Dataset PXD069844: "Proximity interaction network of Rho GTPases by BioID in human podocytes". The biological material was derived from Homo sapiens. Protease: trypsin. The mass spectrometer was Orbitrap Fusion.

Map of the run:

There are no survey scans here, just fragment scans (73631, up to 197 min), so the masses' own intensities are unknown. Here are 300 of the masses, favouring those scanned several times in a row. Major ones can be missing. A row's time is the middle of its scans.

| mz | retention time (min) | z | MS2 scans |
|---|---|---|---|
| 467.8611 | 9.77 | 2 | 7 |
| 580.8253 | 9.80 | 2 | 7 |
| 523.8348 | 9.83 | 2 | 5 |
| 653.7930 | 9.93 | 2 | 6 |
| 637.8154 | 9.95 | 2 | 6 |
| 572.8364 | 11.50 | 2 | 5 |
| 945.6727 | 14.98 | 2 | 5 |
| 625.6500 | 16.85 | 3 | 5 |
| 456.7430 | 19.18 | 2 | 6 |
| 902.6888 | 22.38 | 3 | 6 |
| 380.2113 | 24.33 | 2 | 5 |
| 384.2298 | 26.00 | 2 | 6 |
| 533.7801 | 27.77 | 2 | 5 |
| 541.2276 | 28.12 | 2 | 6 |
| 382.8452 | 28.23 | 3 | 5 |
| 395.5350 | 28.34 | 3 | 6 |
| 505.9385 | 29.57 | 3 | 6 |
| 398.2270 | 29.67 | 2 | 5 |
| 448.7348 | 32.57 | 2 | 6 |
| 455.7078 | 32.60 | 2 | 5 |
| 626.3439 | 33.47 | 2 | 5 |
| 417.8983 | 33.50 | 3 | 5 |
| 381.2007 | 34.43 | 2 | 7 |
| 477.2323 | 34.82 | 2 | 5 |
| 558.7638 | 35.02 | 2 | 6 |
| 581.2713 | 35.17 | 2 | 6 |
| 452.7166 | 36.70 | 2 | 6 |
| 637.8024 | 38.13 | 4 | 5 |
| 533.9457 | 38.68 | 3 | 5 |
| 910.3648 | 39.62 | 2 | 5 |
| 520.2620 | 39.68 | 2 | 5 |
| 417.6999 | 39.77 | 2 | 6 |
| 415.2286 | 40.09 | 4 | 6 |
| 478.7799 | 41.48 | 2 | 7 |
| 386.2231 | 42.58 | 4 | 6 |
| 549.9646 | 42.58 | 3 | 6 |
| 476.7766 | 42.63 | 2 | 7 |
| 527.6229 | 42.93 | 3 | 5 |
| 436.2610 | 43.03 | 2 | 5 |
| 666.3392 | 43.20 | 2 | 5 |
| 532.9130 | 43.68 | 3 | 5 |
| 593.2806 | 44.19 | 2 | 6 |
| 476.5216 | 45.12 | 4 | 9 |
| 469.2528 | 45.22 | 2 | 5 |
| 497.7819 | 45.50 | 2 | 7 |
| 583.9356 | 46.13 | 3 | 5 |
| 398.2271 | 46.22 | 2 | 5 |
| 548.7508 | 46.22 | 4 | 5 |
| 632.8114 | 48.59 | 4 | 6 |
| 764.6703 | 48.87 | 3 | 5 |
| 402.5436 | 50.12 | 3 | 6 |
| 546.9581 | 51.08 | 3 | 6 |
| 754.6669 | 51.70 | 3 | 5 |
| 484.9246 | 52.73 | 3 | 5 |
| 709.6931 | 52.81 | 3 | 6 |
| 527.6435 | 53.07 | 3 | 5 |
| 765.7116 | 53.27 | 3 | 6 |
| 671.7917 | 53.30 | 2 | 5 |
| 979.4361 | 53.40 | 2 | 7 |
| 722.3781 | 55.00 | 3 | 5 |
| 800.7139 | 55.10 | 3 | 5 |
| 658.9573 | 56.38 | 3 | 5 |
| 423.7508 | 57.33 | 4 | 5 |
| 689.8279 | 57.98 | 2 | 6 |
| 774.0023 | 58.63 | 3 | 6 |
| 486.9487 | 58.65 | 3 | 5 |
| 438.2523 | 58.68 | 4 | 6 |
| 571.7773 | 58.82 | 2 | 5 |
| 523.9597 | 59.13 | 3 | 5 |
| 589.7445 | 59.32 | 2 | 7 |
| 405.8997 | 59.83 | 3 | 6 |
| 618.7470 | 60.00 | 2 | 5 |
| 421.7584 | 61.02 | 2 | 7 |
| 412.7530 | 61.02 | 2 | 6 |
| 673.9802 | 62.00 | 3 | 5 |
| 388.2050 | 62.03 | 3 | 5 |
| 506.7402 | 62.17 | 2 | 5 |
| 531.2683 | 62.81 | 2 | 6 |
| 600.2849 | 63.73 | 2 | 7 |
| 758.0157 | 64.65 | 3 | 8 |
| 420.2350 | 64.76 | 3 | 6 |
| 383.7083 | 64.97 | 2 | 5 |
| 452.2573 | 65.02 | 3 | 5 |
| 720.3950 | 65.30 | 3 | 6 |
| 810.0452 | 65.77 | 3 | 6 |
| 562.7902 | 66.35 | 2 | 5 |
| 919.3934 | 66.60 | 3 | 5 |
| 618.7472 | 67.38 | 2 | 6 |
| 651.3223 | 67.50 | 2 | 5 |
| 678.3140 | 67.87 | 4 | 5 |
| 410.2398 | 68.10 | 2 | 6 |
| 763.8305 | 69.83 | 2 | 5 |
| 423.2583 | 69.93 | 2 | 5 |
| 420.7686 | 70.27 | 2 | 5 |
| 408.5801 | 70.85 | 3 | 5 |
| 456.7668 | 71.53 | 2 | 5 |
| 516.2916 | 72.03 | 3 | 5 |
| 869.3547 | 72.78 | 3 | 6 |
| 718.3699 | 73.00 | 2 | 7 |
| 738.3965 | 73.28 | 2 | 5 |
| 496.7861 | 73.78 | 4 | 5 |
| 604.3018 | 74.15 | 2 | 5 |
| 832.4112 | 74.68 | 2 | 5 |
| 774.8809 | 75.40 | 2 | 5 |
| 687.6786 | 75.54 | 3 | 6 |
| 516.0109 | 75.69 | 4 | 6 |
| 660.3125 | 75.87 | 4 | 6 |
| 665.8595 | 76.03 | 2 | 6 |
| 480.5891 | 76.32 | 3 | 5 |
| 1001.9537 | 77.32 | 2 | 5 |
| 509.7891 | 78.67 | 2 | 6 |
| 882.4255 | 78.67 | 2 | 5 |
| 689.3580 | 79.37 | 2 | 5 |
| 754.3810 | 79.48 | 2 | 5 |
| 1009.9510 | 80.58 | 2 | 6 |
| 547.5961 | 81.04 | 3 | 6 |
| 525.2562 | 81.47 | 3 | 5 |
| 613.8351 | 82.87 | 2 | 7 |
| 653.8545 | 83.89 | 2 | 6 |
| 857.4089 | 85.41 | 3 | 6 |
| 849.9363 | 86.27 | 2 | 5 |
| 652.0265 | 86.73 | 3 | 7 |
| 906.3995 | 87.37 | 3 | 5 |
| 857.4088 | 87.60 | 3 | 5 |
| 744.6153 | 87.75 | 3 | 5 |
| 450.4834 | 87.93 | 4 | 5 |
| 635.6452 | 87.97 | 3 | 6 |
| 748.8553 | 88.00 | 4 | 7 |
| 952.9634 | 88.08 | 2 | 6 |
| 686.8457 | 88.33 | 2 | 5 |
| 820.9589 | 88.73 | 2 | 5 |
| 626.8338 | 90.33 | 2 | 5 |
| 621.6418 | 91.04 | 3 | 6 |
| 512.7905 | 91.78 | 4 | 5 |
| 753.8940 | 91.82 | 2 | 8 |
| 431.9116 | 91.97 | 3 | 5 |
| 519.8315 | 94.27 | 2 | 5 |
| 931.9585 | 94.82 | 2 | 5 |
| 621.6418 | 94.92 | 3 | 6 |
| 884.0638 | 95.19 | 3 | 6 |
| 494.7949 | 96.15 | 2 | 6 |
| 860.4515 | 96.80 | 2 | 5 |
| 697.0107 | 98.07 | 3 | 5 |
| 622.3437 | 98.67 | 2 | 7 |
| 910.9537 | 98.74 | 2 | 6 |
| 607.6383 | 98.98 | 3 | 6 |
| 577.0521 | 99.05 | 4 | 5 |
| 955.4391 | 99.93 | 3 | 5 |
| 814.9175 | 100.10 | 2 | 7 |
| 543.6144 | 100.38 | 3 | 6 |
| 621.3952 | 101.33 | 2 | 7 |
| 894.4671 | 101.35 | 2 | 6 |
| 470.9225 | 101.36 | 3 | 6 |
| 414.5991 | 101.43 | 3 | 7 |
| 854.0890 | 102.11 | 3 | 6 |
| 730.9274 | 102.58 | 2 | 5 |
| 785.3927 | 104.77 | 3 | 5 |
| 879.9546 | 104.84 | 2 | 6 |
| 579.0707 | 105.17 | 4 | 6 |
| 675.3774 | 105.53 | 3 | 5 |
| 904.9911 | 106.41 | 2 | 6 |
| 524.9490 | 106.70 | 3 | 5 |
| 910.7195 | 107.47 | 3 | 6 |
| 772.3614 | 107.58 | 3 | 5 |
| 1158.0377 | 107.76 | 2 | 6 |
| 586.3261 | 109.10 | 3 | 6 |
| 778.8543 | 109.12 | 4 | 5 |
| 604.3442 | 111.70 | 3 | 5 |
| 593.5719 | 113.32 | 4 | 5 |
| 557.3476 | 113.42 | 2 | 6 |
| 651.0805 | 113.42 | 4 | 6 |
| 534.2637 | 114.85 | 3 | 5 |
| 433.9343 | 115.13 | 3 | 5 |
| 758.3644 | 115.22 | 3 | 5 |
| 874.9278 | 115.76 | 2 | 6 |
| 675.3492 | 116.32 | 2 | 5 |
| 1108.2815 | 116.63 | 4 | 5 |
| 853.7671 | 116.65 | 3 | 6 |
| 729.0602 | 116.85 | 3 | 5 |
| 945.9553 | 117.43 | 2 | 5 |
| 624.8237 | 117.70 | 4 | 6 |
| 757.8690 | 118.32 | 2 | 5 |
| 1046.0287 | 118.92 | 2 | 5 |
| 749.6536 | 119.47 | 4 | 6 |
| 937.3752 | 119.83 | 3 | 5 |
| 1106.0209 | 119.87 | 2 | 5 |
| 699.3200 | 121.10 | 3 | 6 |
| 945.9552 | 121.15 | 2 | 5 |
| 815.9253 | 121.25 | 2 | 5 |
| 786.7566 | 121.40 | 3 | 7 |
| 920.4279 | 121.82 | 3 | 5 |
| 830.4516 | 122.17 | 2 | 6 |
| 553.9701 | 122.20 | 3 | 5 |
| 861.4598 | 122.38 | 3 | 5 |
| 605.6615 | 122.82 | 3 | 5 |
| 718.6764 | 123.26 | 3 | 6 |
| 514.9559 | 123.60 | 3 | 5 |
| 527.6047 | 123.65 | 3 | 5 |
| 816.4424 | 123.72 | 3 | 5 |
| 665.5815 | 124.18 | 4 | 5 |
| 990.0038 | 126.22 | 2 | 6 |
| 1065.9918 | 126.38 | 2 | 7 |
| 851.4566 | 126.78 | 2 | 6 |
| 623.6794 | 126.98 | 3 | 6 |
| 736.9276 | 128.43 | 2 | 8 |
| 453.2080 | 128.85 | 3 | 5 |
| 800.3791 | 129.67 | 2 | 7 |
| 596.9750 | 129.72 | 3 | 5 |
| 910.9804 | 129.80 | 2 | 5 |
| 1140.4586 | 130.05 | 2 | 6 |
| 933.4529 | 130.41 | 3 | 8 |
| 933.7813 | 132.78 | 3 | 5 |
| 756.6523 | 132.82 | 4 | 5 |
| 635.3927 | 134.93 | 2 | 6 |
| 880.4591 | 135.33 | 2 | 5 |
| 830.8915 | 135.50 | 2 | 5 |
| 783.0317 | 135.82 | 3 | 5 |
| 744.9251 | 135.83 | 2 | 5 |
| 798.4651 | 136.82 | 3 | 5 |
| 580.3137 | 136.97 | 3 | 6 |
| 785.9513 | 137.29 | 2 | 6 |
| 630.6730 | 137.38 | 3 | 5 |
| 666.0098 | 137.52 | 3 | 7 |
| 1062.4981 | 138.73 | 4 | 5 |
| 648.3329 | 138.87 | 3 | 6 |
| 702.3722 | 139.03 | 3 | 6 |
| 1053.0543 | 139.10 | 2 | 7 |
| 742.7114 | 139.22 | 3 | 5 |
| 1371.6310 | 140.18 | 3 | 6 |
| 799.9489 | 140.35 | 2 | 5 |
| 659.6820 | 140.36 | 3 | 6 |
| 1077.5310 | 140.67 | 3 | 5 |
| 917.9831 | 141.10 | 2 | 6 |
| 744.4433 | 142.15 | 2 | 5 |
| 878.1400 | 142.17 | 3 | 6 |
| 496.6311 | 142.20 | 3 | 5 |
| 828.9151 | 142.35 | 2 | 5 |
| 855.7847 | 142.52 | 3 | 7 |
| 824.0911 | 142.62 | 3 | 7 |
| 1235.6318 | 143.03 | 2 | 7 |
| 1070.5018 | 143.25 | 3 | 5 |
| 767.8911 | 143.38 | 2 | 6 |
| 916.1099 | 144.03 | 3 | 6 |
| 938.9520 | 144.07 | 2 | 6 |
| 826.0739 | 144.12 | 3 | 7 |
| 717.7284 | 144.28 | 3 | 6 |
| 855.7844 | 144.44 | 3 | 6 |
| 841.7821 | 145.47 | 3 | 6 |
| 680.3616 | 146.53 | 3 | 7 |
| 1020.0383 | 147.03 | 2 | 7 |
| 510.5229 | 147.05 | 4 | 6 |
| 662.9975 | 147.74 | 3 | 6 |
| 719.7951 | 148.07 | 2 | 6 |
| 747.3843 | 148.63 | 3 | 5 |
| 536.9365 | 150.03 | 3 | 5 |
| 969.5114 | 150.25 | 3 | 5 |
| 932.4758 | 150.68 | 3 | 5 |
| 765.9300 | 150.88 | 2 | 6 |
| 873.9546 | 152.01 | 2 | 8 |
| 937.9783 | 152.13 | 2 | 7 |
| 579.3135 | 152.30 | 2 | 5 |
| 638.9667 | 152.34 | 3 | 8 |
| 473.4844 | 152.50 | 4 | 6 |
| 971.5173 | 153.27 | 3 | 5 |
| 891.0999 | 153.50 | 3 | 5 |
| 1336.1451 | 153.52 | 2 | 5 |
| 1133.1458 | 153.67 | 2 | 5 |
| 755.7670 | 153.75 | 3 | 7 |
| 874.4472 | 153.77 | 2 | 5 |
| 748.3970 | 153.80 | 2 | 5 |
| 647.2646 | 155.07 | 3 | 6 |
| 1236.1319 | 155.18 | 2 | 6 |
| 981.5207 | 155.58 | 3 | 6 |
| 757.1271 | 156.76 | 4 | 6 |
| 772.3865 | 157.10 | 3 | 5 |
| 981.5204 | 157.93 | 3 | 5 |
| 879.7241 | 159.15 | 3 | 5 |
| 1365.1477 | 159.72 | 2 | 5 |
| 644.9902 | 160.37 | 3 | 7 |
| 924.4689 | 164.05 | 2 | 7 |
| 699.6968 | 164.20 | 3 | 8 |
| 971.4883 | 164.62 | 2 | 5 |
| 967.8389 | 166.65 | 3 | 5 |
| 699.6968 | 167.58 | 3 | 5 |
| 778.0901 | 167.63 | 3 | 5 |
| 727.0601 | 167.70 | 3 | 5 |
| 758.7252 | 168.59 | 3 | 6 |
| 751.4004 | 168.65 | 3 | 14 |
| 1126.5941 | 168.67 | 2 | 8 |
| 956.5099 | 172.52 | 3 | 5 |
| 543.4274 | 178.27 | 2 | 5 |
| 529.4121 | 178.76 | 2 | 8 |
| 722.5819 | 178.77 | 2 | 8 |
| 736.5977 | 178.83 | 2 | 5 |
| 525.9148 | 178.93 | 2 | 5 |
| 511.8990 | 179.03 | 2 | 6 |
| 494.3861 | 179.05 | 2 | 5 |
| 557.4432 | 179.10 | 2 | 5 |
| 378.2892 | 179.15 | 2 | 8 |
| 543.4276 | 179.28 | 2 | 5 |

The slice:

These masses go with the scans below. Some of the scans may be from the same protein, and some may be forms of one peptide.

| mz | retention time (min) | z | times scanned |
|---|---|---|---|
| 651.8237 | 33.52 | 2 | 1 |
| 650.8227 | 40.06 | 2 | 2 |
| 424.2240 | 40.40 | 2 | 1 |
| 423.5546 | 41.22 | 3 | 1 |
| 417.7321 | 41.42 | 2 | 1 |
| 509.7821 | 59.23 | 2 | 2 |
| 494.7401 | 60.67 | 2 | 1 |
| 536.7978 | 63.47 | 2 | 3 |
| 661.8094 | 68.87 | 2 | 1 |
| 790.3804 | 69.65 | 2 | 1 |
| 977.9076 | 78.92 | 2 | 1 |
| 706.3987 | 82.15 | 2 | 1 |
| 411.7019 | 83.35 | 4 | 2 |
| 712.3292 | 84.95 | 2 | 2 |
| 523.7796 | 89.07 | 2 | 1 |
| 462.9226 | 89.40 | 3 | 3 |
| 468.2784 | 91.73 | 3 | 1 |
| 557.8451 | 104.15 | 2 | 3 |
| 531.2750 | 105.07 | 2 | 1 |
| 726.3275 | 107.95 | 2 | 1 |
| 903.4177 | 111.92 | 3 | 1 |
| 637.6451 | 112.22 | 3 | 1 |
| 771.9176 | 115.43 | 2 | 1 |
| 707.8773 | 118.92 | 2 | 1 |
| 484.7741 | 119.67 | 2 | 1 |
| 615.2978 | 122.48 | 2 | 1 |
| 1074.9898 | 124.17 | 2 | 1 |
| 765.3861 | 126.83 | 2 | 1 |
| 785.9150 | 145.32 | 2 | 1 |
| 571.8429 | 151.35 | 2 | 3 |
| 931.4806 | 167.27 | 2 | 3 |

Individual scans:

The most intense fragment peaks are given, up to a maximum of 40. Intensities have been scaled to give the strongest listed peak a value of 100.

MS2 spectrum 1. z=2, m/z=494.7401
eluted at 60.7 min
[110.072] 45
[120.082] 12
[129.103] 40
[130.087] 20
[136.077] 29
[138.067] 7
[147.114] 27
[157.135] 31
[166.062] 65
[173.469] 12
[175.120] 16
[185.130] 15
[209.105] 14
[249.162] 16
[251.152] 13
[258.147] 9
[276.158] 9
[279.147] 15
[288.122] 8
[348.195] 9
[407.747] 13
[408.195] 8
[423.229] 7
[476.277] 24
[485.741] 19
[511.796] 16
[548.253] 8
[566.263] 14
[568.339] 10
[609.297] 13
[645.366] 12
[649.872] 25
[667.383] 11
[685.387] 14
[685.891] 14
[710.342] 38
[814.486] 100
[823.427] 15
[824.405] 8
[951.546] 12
Assigned peaks:
147.114	y1
276.158	y2
423.229	y3
609.297	y5
710.342	y6
823.427	y7
166.062	b1
279.147	b2
566.263	b5
129.103	y1-H2O
130.087	y1-NH3
258.147	y2-H2O
548.253	b5-H2O
138.067	a1
251.152	a2
485.741	precursor-H2O++
288.122	TGE internal
110.072	H immonium
120.082	F immonium
Assignment: [Formyl]-HLTGEFEK
Match confidence: probable

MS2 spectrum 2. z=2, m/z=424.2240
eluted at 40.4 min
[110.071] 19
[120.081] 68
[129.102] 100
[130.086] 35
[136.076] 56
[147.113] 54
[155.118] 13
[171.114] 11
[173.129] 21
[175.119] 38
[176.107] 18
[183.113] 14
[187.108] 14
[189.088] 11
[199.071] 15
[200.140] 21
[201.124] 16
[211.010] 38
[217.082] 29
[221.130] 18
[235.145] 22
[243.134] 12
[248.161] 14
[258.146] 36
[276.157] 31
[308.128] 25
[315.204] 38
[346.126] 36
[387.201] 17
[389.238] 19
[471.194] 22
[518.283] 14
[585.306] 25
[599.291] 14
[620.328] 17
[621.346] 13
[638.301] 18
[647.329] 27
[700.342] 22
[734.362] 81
Assigned peaks:
147.113	y1
276.157	y2
389.238	y3
518.283	y4
647.329	y5
734.362	y6
201.124	b2
129.102	y1-H2O
130.086	y1-NH3
258.146	y2-H2O
183.113	b2-H2O
173.129	a2
346.126	SEE internal
Assignment: LSEEIEK
Match confidence: probable

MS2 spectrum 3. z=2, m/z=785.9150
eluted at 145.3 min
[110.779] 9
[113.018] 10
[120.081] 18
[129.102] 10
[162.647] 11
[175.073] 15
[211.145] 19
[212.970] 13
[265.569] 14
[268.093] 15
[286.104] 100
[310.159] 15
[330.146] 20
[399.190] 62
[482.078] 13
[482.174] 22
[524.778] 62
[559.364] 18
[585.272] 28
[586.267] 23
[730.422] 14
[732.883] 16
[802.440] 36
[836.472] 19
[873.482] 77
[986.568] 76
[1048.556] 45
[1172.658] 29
Assigned peaks:
559.364	y5
802.440	y7
873.482	y8
986.568	y9
1172.658	y10
286.104	b2
399.190	b3
585.272	b4
268.093	b2-H2O
Assignment: [Formyl]-EQLWLANEGLITR
Match confidence: probable

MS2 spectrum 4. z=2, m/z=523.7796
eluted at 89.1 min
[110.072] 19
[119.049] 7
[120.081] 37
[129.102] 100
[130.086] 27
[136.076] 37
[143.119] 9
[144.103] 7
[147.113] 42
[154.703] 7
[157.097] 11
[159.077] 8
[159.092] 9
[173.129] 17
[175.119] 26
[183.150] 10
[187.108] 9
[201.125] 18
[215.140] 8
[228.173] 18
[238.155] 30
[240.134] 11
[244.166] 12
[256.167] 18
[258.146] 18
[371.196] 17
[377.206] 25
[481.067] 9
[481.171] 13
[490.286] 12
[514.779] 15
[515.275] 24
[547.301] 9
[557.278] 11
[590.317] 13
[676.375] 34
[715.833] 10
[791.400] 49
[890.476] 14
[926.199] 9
Assigned peaks:
147.113	y1
377.206	y3
490.286	y4
676.375	y5
791.400	y6
890.476	y7
157.097	b1
256.167	b2
371.196	b3
557.278	b4
130.086	y1-NH3
258.146	y2-H2O
238.155	b2-H2O
129.102	a1
228.173	a2
514.779	precursor-H2O++
515.275	precursor-NH3++
215.140	LT internal
159.092	W immonium
Assignment: [Formyl]-KVDWLTEK
Match confidence: probable

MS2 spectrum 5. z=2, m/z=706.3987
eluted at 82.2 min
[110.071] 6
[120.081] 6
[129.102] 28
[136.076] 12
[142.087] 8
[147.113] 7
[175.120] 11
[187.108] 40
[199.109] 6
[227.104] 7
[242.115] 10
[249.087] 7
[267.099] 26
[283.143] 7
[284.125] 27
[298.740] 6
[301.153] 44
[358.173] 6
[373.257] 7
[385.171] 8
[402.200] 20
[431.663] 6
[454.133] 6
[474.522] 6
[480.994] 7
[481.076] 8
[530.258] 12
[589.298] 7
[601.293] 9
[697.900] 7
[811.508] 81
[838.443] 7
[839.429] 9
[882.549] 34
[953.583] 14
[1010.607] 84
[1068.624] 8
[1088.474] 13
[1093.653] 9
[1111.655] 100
Assigned peaks:
175.120	y1
373.257	y3
811.508	y7
882.549	y8
953.583	y9
1010.607	y10
1111.655	y11
301.153	b2
402.200	b3
530.258	b5
601.293	b6
1093.653	y11-H2O
283.143	b2-H2O
284.125	b2-NH3
385.171	b3-NH3
Assignment: NK[Carboxymethyl]TGAAPIIDVVR
Match confidence: likely

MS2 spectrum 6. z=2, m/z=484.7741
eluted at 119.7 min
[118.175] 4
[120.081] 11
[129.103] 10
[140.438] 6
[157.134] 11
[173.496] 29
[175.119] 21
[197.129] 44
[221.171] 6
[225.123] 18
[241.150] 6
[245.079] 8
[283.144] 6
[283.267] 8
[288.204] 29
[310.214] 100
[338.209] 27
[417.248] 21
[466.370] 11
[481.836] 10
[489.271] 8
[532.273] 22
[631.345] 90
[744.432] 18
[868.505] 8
Assigned peaks:
175.119	y1
532.273	y4
631.345	y5
744.432	y6
225.123	b2
338.209	b3
197.129	a2
310.214	a3
Assignment: [Gln->pyro-Glu]-QLLVEVER
Match confidence: confident

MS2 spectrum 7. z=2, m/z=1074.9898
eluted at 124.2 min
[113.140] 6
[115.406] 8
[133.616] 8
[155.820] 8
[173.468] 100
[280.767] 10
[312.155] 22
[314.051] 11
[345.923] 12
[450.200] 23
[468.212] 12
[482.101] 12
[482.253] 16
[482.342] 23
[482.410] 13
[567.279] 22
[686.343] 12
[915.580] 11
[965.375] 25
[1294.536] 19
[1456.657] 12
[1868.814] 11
Assigned peaks:
965.375	y7
312.155	b3
686.343	b7
468.212	b5-H2O
567.279	b6-H2O
Assignment: [Gln->pyro-Glu]-QLSSSVTGLTNIEEENC[Carboxymethyl]QR
Match confidence: possible

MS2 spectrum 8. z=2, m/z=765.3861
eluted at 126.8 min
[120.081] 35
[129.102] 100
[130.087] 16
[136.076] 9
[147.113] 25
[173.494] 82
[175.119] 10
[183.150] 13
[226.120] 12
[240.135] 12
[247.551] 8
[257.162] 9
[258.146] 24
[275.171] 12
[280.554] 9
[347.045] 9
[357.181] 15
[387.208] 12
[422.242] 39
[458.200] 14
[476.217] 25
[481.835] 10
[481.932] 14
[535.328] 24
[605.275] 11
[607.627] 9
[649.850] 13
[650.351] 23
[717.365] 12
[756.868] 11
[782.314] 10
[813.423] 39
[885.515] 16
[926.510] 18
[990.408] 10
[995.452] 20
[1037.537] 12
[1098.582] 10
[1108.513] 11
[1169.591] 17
Assigned peaks:
147.113	y1
275.171	y2
422.242	y3
535.328	y4
650.351	y5
813.423	y6
926.510	y7
1169.591	y9
476.217	b4
717.365	b6
995.452	b8
1108.513	b9
129.102	y1-H2O
130.087	y1-NH3
257.162	y2-H2O
258.146	y2-NH3
1037.537	y8-NH3
458.200	b4-H2O
756.868	precursor-NH3++
357.181	DQI internal
120.081	F immonium
136.076	Y immonium
Assignment: [Formyl]-GFKDQIYDIFQK
Match confidence: probable

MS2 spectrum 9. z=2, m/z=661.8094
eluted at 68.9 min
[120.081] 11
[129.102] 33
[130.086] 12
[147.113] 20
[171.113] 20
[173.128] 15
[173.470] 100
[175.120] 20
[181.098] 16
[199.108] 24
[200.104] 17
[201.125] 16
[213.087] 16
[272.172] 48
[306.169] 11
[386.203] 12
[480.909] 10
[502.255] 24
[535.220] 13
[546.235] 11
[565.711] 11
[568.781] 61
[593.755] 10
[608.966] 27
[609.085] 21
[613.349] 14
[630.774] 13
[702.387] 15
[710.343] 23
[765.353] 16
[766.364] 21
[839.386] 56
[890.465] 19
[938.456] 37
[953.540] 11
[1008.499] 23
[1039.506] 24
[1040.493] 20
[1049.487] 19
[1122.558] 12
Assigned peaks:
147.113	y1
710.343	y6
839.386	y7
938.456	y8
1039.506	y9
568.781	y10++
129.102	y1-H2O
130.086	y1-NH3
120.081	F immonium
Assignment: ADPTVESEEAFK
Match confidence: confident

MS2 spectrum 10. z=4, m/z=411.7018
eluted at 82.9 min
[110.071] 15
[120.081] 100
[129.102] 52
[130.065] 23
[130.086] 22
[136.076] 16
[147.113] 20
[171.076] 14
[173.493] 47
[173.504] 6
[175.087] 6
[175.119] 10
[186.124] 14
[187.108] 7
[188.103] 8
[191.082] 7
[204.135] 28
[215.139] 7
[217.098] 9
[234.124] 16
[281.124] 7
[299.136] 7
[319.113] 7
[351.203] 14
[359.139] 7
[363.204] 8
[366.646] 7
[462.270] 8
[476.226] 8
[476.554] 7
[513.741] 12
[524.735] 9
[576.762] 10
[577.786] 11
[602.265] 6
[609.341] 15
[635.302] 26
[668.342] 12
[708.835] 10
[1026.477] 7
Assigned peaks: -
Assignment: unknown

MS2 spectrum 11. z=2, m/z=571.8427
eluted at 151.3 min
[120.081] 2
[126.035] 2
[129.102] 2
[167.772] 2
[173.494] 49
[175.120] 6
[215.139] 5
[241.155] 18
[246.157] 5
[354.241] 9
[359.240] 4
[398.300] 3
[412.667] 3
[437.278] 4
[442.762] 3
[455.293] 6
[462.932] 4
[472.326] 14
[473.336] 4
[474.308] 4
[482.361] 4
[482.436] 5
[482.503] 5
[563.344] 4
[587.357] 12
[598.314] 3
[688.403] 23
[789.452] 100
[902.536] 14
Assigned peaks:
175.120	y1
246.157	y2
359.240	y3
472.326	y4
587.357	y5
688.403	y6
789.452	y7
902.536	y8
241.155	b2
354.241	b3
455.293	b4
442.762	y8-H2O++
437.278	b4-H2O
215.139	IT internal
Assignment: [Formyl]-VLITTDLLAR
Match confidence: probable

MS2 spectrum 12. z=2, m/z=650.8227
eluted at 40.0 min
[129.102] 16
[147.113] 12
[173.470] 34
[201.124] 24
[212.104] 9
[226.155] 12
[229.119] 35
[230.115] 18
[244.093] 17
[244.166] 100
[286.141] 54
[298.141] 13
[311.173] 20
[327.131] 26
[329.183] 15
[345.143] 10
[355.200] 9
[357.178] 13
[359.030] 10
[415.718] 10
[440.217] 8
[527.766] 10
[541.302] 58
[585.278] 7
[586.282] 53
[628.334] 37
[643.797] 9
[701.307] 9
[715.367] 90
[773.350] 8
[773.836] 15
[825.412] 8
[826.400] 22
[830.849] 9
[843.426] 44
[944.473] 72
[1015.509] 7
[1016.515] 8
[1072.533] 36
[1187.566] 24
Assigned peaks:
147.113	y1
244.166	y2
541.302	y5
628.334	y6
715.367	y7
843.426	y8
944.473	y9
1015.509	y10
1072.533	y11
1187.566	y12
229.119	b2
286.141	b3
357.178	b4
586.282	b6
129.102	y1-H2O
226.155	y2-H2O
355.200	y3-H2O
825.412	y8-H2O
826.400	y8-NH3
527.766	y11-H2O++
585.278	y12-H2O++
440.217	b5-H2O
201.124	a2
329.183	a4
212.104	TQ-H2O internal
230.115	TQ internal
244.093	DGA internal
298.141	PAE internal
345.143	DGAT internal
1016.515	y10 iso1
Assignment: IDGATQSSPAEPK
Match confidence: confident

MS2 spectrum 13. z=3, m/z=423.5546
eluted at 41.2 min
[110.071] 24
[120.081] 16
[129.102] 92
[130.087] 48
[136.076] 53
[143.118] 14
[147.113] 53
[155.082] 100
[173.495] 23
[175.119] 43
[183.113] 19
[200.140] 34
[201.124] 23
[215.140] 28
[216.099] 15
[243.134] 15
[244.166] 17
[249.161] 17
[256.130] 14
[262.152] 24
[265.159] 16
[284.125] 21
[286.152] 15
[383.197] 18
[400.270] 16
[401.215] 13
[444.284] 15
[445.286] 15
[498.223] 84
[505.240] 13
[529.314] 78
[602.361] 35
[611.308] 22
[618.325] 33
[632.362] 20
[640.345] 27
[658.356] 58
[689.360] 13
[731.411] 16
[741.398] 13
Assigned peaks:
147.113	y1
529.314	y4
265.159	y4++
658.356	y5
284.125	b3
383.197	b4
611.308	b6
129.102	y1-H2O
130.087	y1-NH3
640.345	y5-H2O
256.130	a3
Assignment: [Formyl]-ASPVVEERPEK
Match confidence: probable

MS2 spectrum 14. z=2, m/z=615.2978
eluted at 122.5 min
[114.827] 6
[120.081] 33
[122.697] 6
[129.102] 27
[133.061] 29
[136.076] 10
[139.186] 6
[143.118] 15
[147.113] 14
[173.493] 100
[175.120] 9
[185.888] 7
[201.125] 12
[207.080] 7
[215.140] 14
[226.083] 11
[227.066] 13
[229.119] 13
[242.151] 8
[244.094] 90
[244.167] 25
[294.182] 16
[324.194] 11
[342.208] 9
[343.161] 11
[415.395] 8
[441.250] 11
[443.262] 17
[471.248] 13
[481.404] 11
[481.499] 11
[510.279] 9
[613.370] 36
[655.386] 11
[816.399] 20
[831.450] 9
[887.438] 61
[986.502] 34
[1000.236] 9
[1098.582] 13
Assigned peaks:
147.113	y1
294.182	y2
441.250	y3
655.386	y5
816.399	y6
887.438	y7
986.502	y8
244.094	b2
343.161	b3
129.102	y1-H2O
226.083	b2-H2O
227.066	b2-NH3
215.140	LT internal
120.081	F immonium
Assignment: DQVAC[Carboxymethyl]LTFFK
Match confidence: confident

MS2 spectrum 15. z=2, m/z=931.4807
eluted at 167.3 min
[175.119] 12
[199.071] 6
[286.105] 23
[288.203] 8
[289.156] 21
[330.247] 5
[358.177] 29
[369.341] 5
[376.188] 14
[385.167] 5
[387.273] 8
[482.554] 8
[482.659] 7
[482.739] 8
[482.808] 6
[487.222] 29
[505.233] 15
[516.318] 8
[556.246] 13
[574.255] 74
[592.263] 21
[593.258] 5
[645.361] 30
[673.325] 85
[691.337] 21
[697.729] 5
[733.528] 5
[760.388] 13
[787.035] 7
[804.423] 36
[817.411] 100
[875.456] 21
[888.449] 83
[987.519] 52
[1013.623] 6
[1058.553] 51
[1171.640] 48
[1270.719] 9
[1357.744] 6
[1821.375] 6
Assigned peaks:
175.119	y1
288.203	y2
387.273	y3
516.318	y4
645.361	y5
760.388	y6
817.411	y7
888.449	y8
987.519	y9
1058.553	y10
1171.640	y11
1270.719	y12
1357.744	y13
289.156	b2
376.188	b3
505.233	b4
592.263	b5
691.337	b6
804.423	b7
875.456	b8
358.177	b3-H2O
487.222	b4-H2O
574.255	b5-H2O
673.325	b6-H2O
Assignment: [Formyl]-FLSESVLAVAGDEEVIR
Match confidence: probable

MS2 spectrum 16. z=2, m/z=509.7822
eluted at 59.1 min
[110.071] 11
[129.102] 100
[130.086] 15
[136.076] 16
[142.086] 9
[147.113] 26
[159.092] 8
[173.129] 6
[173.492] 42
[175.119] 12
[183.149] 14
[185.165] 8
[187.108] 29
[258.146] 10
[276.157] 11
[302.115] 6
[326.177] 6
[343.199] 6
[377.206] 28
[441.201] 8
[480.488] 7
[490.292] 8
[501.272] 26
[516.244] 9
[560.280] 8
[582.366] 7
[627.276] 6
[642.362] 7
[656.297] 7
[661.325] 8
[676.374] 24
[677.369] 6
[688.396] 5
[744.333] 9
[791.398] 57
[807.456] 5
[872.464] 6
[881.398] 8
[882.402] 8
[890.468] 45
Compared with scan 4, this peptide measures about 27.99 Da lighter. The peaks in common include that scan's y1, y3, y4, y5, y6 and y7. Shifted by that mass: scan 4's b3 to 343.199.
Assigned peaks:
147.113	y1
276.157	y2
377.206	y3
490.292	y4
676.374	y5
791.398	y6
890.468	y7
343.199	b3
642.362	b5
872.464	b7
129.102	y1-H2O
130.086	y1-NH3
258.146	y2-H2O
326.177	b3-NH3
501.272	precursor-NH3++
302.115	DW internal
159.092	W immonium
Assignment: KVDWLTEK
Match confidence: confident

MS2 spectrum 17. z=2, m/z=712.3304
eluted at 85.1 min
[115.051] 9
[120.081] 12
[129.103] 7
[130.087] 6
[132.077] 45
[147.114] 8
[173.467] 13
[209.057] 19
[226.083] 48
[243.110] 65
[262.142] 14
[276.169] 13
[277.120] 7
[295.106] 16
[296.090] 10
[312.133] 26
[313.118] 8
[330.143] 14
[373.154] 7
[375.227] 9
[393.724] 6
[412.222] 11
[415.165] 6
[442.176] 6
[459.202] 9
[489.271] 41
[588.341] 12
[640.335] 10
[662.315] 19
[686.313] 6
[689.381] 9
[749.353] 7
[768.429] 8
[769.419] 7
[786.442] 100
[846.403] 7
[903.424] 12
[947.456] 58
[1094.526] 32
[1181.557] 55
Assigned peaks:
147.114	y1
262.142	y2
375.227	y3
489.271	y4
588.341	y5
689.381	y6
786.442	y7
393.724	y7++
947.456	y8
1094.526	y9
1181.557	y10
243.110	b2
330.143	b3
129.103	y1-H2O
130.087	y1-NH3
768.429	y7-H2O
769.419	y7-NH3
226.083	b2-NH3
312.133	b3-H2O
313.118	b3-NH3
459.202	b4-H2O
412.222	PTVN internal
640.335	PTVNLD internal
120.081	F immonium
Assignment: NQSFC[Carboxymethyl]PTVNLDK
Match confidence: confident

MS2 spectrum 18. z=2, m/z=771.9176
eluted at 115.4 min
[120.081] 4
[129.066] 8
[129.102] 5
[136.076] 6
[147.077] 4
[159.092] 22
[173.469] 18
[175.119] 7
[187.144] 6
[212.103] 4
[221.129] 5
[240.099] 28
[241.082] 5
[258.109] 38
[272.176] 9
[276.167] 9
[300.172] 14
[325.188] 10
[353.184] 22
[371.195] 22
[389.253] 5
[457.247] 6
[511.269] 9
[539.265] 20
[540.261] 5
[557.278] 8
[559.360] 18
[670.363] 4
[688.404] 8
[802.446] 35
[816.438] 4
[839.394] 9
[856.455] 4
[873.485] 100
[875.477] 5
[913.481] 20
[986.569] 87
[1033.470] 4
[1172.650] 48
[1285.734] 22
Compared with scan 3, the neutral mass is about 27.99 Da lighter. Shared peaks include scan 3's y5, y7, y8, y9 and y10. Shifted by that mass: that scan's b2 to 258.109, b3 to 371.195, b4 to 557.278.
Assigned peaks:
175.119	y1
276.167	y2
389.253	y3
559.360	y5
688.404	y6
802.446	y7
873.485	y8
986.569	y9
1172.650	y10
1285.734	y11
258.109	b2
371.195	b3
557.278	b4
670.363	b5
856.455	y8-NH3
240.099	b2-H2O
241.082	b2-NH3
353.184	b3-H2O
539.265	b4-H2O
272.176	LW-CO internal
300.172	LW internal
159.092	W immonium
Assignment: EQLWLANEGLITR
Match confidence: confident

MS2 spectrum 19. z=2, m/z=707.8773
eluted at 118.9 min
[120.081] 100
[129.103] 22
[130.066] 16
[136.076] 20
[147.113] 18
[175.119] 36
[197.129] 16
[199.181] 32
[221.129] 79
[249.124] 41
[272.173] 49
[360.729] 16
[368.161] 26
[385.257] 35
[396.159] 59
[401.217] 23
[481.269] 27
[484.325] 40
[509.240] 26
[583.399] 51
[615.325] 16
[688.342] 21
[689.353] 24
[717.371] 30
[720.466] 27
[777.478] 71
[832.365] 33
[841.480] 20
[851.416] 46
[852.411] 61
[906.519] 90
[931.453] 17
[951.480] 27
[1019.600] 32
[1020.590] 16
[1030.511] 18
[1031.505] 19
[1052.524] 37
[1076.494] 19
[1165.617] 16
Assigned peaks:
175.119	y1
272.173	y2
385.257	y3
484.325	y4
583.399	y5
360.729	y6++
777.478	y7
906.519	y8
1019.600	y9
396.159	b3
509.240	b4
832.365	b7
1030.511	b9
368.161	a3
120.081	F immonium
136.076	Y immonium
1031.505	b9 iso1
Assignment: [Formyl]-YGFIEGHVVIPR
Match confidence: probable

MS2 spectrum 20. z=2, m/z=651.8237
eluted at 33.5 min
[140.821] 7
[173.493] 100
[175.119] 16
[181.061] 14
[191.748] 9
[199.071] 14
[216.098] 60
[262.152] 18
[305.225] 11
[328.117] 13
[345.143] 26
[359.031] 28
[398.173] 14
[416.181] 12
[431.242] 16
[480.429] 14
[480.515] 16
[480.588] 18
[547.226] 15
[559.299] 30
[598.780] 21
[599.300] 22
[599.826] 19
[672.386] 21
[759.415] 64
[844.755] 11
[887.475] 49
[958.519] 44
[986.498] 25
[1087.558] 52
Assigned peaks:
175.119	y1
431.242	y3
559.299	y4
672.386	y5
759.415	y6
887.475	y7
958.519	y8
1087.558	y9
216.098	b2
345.143	b3
416.181	b4
599.300	y10-H2O++
199.071	b2-NH3
328.117	b3-NH3
398.173	b4-H2O
Assignment: SQEAQSLQQQR
Match confidence: confident

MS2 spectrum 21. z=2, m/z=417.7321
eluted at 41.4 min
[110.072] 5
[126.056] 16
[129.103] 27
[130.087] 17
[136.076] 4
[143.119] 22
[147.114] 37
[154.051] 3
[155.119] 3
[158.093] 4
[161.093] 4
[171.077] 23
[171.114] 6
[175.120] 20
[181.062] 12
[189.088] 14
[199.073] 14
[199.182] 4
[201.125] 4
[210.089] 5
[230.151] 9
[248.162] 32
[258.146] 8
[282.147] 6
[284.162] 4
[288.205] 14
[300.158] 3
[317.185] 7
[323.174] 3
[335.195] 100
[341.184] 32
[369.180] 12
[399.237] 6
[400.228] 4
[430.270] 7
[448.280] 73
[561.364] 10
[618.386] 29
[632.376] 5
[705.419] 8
Assigned peaks:
147.114	y1
248.162	y2
335.195	y3
448.280	y4
561.364	y5
618.386	y6
705.419	y7
129.103	y1-H2O
130.087	y1-NH3
230.151	y2-H2O
317.185	y3-H2O
430.270	y4-H2O
199.073	b2-H2O
369.180	b4-H2O
189.088	a2
143.119	GL-CO internal
171.114	GL internal
201.125	IS internal
258.146	SGL internal
Assignment: ESGLISTK
Match confidence: confident

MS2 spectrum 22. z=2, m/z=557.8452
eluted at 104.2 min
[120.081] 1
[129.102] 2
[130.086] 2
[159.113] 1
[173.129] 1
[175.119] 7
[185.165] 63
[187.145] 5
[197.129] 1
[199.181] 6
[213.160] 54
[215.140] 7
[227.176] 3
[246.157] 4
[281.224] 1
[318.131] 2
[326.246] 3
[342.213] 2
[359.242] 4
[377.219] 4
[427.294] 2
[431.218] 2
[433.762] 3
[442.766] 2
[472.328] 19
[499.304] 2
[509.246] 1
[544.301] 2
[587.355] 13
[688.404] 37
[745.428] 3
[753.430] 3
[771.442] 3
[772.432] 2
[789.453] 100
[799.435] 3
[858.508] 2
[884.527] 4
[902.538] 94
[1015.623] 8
Compared with scan 11, the neutral mass is about 28.00 Da lighter. The peaks in common include scan 11's y1, y2, y3, y4, y5, y6, y7 and y8. Shifted by that mass: that scan's b2 to 213.160, b3 to 326.246, b4 to 427.294.
Assigned peaks:
175.119	y1
246.157	y2
359.242	y3
472.328	y4
587.355	y5
688.404	y6
789.453	y7
902.538	y8
1015.623	y9
213.160	b2
326.246	b3
427.294	b4
342.213	y3-NH3
771.442	y7-H2O
772.432	y7-NH3
884.527	y8-H2O
442.766	y8-H2O++
499.304	y9-H2O++
185.165	a2
187.145	IT-CO internal
197.129	IT-H2O internal
199.181	LI-CO internal
215.140	IT internal
227.176	LI internal
318.131	TTD internal
431.218	ITTD internal
Assignment: VLITTDLLAR
Match confidence: confident

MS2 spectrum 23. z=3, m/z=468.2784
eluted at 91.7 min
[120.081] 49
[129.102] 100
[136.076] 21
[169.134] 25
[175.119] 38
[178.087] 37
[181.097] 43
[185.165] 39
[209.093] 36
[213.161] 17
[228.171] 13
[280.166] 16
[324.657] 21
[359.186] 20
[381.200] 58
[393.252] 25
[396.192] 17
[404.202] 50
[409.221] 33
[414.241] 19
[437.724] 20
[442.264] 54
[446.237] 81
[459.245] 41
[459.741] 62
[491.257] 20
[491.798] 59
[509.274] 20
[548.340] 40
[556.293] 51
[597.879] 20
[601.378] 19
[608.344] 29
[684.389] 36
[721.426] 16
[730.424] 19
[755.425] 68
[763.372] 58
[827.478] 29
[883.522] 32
Assigned peaks:
175.119	y1
409.221	y3
556.293	y4
684.389	y5
755.425	y6
883.522	y7
442.264	y7++
491.798	y8++
548.340	y9++
597.879	y10++
209.093	b2
181.097	a2
280.166	a3
120.081	F immonium
Assignment: [Gln->pyro-Glu]-QPVIVKAKFFSR
Match confidence: confident

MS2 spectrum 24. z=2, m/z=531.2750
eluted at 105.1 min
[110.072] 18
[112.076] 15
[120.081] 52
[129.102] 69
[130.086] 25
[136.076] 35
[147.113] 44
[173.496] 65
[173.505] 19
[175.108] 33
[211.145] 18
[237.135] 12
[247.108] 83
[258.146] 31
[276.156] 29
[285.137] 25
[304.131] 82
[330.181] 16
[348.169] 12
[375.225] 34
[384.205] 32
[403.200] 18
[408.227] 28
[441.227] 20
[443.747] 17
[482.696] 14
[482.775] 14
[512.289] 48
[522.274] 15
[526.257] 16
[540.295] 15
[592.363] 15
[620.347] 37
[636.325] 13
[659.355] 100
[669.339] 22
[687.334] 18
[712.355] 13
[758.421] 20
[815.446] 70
Assigned peaks:
147.113	y1
276.156	y2
375.225	y3
512.289	y4
659.355	y5
330.181	y5++
758.421	y6
815.446	y7
408.227	y7++
443.747	y8++
247.108	b2
304.131	b3
403.200	b4
687.334	b6
129.102	y1-H2O
130.086	y1-NH3
258.146	y2-H2O
522.274	precursor-H2O++
237.135	HV internal
285.137	FH internal
384.205	VFH internal
441.227	GVFH internal
110.072	H immonium
120.081	F immonium
Assignment: [Formyl]-FAGVFHVEK
Match confidence: probable

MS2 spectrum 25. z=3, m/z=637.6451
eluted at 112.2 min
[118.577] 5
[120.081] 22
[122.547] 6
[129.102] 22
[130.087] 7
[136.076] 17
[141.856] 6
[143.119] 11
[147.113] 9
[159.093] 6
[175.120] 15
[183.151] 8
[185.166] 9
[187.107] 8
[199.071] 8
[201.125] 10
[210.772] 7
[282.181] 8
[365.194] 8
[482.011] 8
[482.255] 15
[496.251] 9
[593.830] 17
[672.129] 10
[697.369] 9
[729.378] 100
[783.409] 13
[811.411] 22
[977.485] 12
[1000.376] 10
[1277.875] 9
Assigned peaks:
175.120	y1
729.378	y5
365.194	y5++
697.369	b7
811.411	b8
120.081	F immonium
136.076	Y immonium
Assignment: ERPGLGSNPC[Carboxymethyl]IPFFYR
Match confidence: probable

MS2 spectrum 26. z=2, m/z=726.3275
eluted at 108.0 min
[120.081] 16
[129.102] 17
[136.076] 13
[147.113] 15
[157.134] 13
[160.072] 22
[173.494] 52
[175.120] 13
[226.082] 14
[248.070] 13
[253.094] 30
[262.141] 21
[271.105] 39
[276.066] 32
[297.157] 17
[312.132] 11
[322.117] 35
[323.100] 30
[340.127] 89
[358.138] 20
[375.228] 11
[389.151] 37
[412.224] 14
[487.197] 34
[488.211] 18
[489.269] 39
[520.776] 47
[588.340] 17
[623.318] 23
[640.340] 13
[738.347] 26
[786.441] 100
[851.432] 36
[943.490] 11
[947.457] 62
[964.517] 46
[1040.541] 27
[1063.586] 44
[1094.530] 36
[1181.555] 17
Against scan 17, the neutral mass is about 27.99 Da heavier. The peaks in common include that scan's y2, y3, y4, y5, y7, y8, y9 and y10. Shifted by that mass: scan 17's b2 to 271.105, b3 to 358.138.
Assigned peaks:
147.113	y1
262.141	y2
375.228	y3
489.269	y4
588.340	y5
786.441	y7
947.457	y8
1094.530	y9
1181.555	y10
271.105	b2
358.138	b3
129.102	y1-H2O
253.094	b2-H2O
340.127	b3-H2O
487.197	b4-H2O
412.224	PTVN internal
120.081	F immonium
Assignment: [Formyl]-NQSFC[Carboxymethyl]PTVNLDK
Match confidence: probable

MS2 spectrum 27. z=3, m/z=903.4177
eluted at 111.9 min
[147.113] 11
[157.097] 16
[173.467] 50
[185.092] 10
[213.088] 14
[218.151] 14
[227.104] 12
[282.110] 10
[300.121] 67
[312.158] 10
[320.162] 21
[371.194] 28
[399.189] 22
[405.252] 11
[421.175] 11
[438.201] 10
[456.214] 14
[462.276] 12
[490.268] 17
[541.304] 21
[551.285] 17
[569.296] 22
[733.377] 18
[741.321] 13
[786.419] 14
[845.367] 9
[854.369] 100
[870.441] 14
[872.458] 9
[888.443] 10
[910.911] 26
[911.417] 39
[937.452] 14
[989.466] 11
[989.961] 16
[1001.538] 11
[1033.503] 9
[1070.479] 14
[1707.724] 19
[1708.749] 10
Assigned peaks:
147.113	y1
218.151	y2
733.377	y7
870.441	y8
1033.503	y9
741.321	y13++
1707.724	y15
854.369	y15++
910.911	y16++
1070.479	y19++
185.092	b2
300.121	b3
399.189	b4
456.214	b5
569.296	b6
888.443	b9
1001.538	b10
845.367	y15-H2O++
282.110	b3-H2O
438.201	b5-H2O
551.285	b6-H2O
157.097	a2
371.194	a4
541.304	a6
213.088	PD internal
227.104	PE internal
312.158	PDV internal
320.162	YGV internal
911.417	y16++ iso1
Assignment: SPDVGLYGVIPEC[Carboxymethyl]GETYHSDLAEAK
Match confidence: confident

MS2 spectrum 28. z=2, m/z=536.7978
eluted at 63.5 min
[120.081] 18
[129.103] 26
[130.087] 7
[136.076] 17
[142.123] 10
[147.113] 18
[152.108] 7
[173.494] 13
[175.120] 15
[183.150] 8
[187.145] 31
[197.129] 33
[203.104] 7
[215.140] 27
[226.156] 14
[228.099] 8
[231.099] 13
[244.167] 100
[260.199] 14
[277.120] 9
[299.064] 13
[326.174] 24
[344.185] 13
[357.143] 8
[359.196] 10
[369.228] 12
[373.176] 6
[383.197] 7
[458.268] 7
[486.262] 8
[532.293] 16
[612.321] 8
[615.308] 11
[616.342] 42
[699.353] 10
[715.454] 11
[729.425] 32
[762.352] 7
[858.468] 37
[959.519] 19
Assigned peaks:
147.113	y1
244.167	y2
359.196	y3
458.268	y4
616.342	y6
729.425	y7
858.468	y8
959.519	y9
215.140	b2
344.185	b3
129.103	y1-H2O
130.087	y1-NH3
226.156	y2-H2O
197.129	b2-H2O
326.174	b3-H2O
187.145	a2
203.104	TE-CO internal
231.099	TE internal
373.176	GTVD internal
Assignment: LTELGTVDPK
Match confidence: confident

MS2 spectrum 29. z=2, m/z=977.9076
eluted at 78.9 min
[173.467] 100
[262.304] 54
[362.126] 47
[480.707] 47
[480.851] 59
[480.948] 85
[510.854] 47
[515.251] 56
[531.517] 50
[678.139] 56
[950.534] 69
Assigned peaks:
515.251	y4
Assignment: LNQVC[Carboxymethyl]FDDDGTSSPQDR
Match confidence: possible

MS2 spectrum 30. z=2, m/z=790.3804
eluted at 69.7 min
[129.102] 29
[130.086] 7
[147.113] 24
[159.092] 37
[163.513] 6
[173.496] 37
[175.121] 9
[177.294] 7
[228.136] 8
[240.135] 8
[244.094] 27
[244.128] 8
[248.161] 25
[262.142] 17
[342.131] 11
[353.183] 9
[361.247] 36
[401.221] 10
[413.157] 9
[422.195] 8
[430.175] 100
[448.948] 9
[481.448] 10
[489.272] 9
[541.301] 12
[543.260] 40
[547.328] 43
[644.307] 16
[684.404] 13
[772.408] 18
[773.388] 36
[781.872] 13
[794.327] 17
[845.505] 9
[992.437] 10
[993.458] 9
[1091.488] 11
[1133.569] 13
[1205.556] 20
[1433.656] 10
Compared with scan 17, this peptide measures about 156.10 Da heavier. The peaks in common include that scan's y1, y2 and y4.
Assigned peaks:
147.113	y1
262.142	y2
489.272	y4
794.327	b6
992.437	b8
1091.488	b9
1205.556	b10
1433.656	b12
129.102	y1-H2O
130.086	y1-NH3
244.128	y2-H2O
781.872	precursor-NH3++
Assignment: RNQSFC[Carboxymethyl]PTVNLDK
Match confidence: confident

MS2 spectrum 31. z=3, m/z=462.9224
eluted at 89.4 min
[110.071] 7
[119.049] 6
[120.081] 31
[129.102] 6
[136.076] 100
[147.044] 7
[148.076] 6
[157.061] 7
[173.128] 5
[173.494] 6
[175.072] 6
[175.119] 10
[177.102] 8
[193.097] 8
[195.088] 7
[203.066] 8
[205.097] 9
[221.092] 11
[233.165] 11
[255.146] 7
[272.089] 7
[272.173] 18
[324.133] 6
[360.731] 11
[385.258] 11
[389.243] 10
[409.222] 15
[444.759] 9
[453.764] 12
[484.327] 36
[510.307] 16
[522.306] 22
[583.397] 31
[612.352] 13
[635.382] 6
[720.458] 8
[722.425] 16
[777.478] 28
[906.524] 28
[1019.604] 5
Relative to scan 19, the neutral mass is about 27.99 Da lighter. The peaks in common include that scan's y2, y3, y4, y5, y6++, y7, y8 and y9.
Assigned peaks:
175.119	y1
272.173	y2
385.258	y3
484.327	y4
583.397	y5
720.458	y6
360.731	y6++
777.478	y7
389.243	y7++
906.524	y8
453.764	y8++
1019.604	y9
510.307	y9++
612.352	y11++
221.092	b2
255.146	y2-NH3
444.759	y8-H2O++
193.097	a2
177.102	GF-CO internal
195.088	GH internal
205.097	GF internal
324.133	EGH internal
110.071	H immonium
120.081	F immonium
136.076	Y immonium
Assignment: YGFIEGHVVIPR
Match confidence: confident

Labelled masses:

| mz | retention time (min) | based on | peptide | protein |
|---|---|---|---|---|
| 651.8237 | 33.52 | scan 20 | SQEAQSLQQQR | GOLGA2 |
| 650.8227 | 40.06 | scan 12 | IDGATQSSPAEPK | LRRFIP1 |
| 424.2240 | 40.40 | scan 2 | LSEEIEK | TRIOBP (or a close relative) |
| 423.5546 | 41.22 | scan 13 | [Formyl]-ASPVVEERPEK | a variant or close relative of LRRFIP1 |
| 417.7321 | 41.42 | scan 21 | ESGLISTK | PAK1IP1 |
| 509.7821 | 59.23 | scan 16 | KVDWLTEK | EIF4A1 (or a close relative) |
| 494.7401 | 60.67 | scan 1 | [Formyl]-HLTGEFEK | RAN |
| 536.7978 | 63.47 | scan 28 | LTELGTVDPK | IQGAP1 |
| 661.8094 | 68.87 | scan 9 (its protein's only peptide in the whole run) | ADPTVESEEAFK | MORF4L2 (rests on one peptide) |
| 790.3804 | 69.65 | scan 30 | RNQSFC[Carboxymethyl]PTVNLDK | RPL27A |
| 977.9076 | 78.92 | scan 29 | LNQVC[Carboxymethyl]FDDDGTSSPQDR (uncertain) | NUP93, if the peptide is right |
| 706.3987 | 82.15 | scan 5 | NK[Carboxymethyl]TGAAPIIDVVR (uncertain) | RPL27A, if the peptide is right |
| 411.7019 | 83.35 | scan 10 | unlabelled | - |
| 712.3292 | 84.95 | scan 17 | NQSFC[Carboxymethyl]PTVNLDK | RPL27A |
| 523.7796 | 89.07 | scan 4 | [Formyl]-KVDWLTEK | EIF4A1 (or a close relative) |
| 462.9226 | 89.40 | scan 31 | YGFIEGHVVIPR | CD44 |
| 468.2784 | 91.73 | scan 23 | [Gln->pyro-Glu]-QPVIVKAKFFSR | RPL27A |
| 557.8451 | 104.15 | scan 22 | VLITTDLLAR | EIF4A1 (or a close relative) |
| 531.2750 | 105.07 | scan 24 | [Formyl]-FAGVFHVEK | CD44 |
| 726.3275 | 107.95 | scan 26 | [Formyl]-NQSFC[Carboxymethyl]PTVNLDK | RPL27A |
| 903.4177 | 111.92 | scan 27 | SPDVGLYGVIPEC[Carboxymethyl]GETYHSDLAEAK | IQGAP1 |
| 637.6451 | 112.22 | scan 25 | ERPGLGSNPC[Carboxymethyl]IPFFYR | GOLGA2 |
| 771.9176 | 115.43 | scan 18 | EQLWLANEGLITR | IQGAP1 |
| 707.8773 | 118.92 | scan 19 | [Formyl]-YGFIEGHVVIPR | CD44 |
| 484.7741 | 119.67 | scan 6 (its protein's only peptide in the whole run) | [Gln->pyro-Glu]-QLLVEVER | TLR4 (rests on one peptide) |
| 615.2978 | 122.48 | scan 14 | DQVAC[Carboxymethyl]LTFFK | CDCP1 |
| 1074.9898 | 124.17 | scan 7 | [Gln->pyro-Glu]-QLSSSVTGLTNIEEENC[Carboxymethyl]QR (uncertain) | IQGAP1, if the peptide is right |
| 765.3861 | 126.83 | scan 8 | [Formyl]-GFKDQIYDIFQK | EIF4A1 |
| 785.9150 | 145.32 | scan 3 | [Formyl]-EQLWLANEGLITR | IQGAP1 |
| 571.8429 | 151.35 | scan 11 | [Formyl]-VLITTDLLAR | EIF4A1 (or a close relative) |
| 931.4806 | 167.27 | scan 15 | [Formyl]-FLSESVLAVAGDEEVIR | PAK1IP1 |

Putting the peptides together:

- Scans 3, 18, 27 and 28: 3 peptides of Ras GTPase-activating-like protein IQGAP1 (IQGAP1, P46940). These scans cover residues 648-672, 739-751 and 1466-1475 of its 1657 residues. Scan 7 may belong here too.
- Scans 4, 8, 11, 16 and 22: 3 peptides of Eukaryotic initiation factor 4A-I (EIF4A1, P60842). These scans cover residues 191-202, 284-291 and 325-334 of its 406 residues. 2 of the peptides could also come from a close relative.
- Scans 12 and 13: 2 peptides of Leucine-rich repeat flightless-interacting protein 1 (LRRFIP1, Q32MZ4) or of its close relatives.
- Scans 15 and 21: 2 peptides of p21-activated protein kinase-interacting protein 1 (PAK1IP1, Q9NWT1). These scans cover residues 212-228 and 364-371 of its 392 residues.
- Scans 17, 23, 26 and 30: 3 peptides of Large ribosomal subunit protein uL15 (RPL27A, P46776). These scans cover residues 65-77 and 120-131 of its 148 residues. Scan 5 may belong here too.
- Scans 19, 24 and 31: 2 peptides of CD44 antigen (CD44, P16070). These scans cover residues 30-38 and 79-90 of its 742 residues.
- Scans 20 and 25: 2 peptides of Golgin subfamily A member 2 (GOLGA2, Q08379). These scans cover residues 602-612 and 975-990 of its 1002 residues.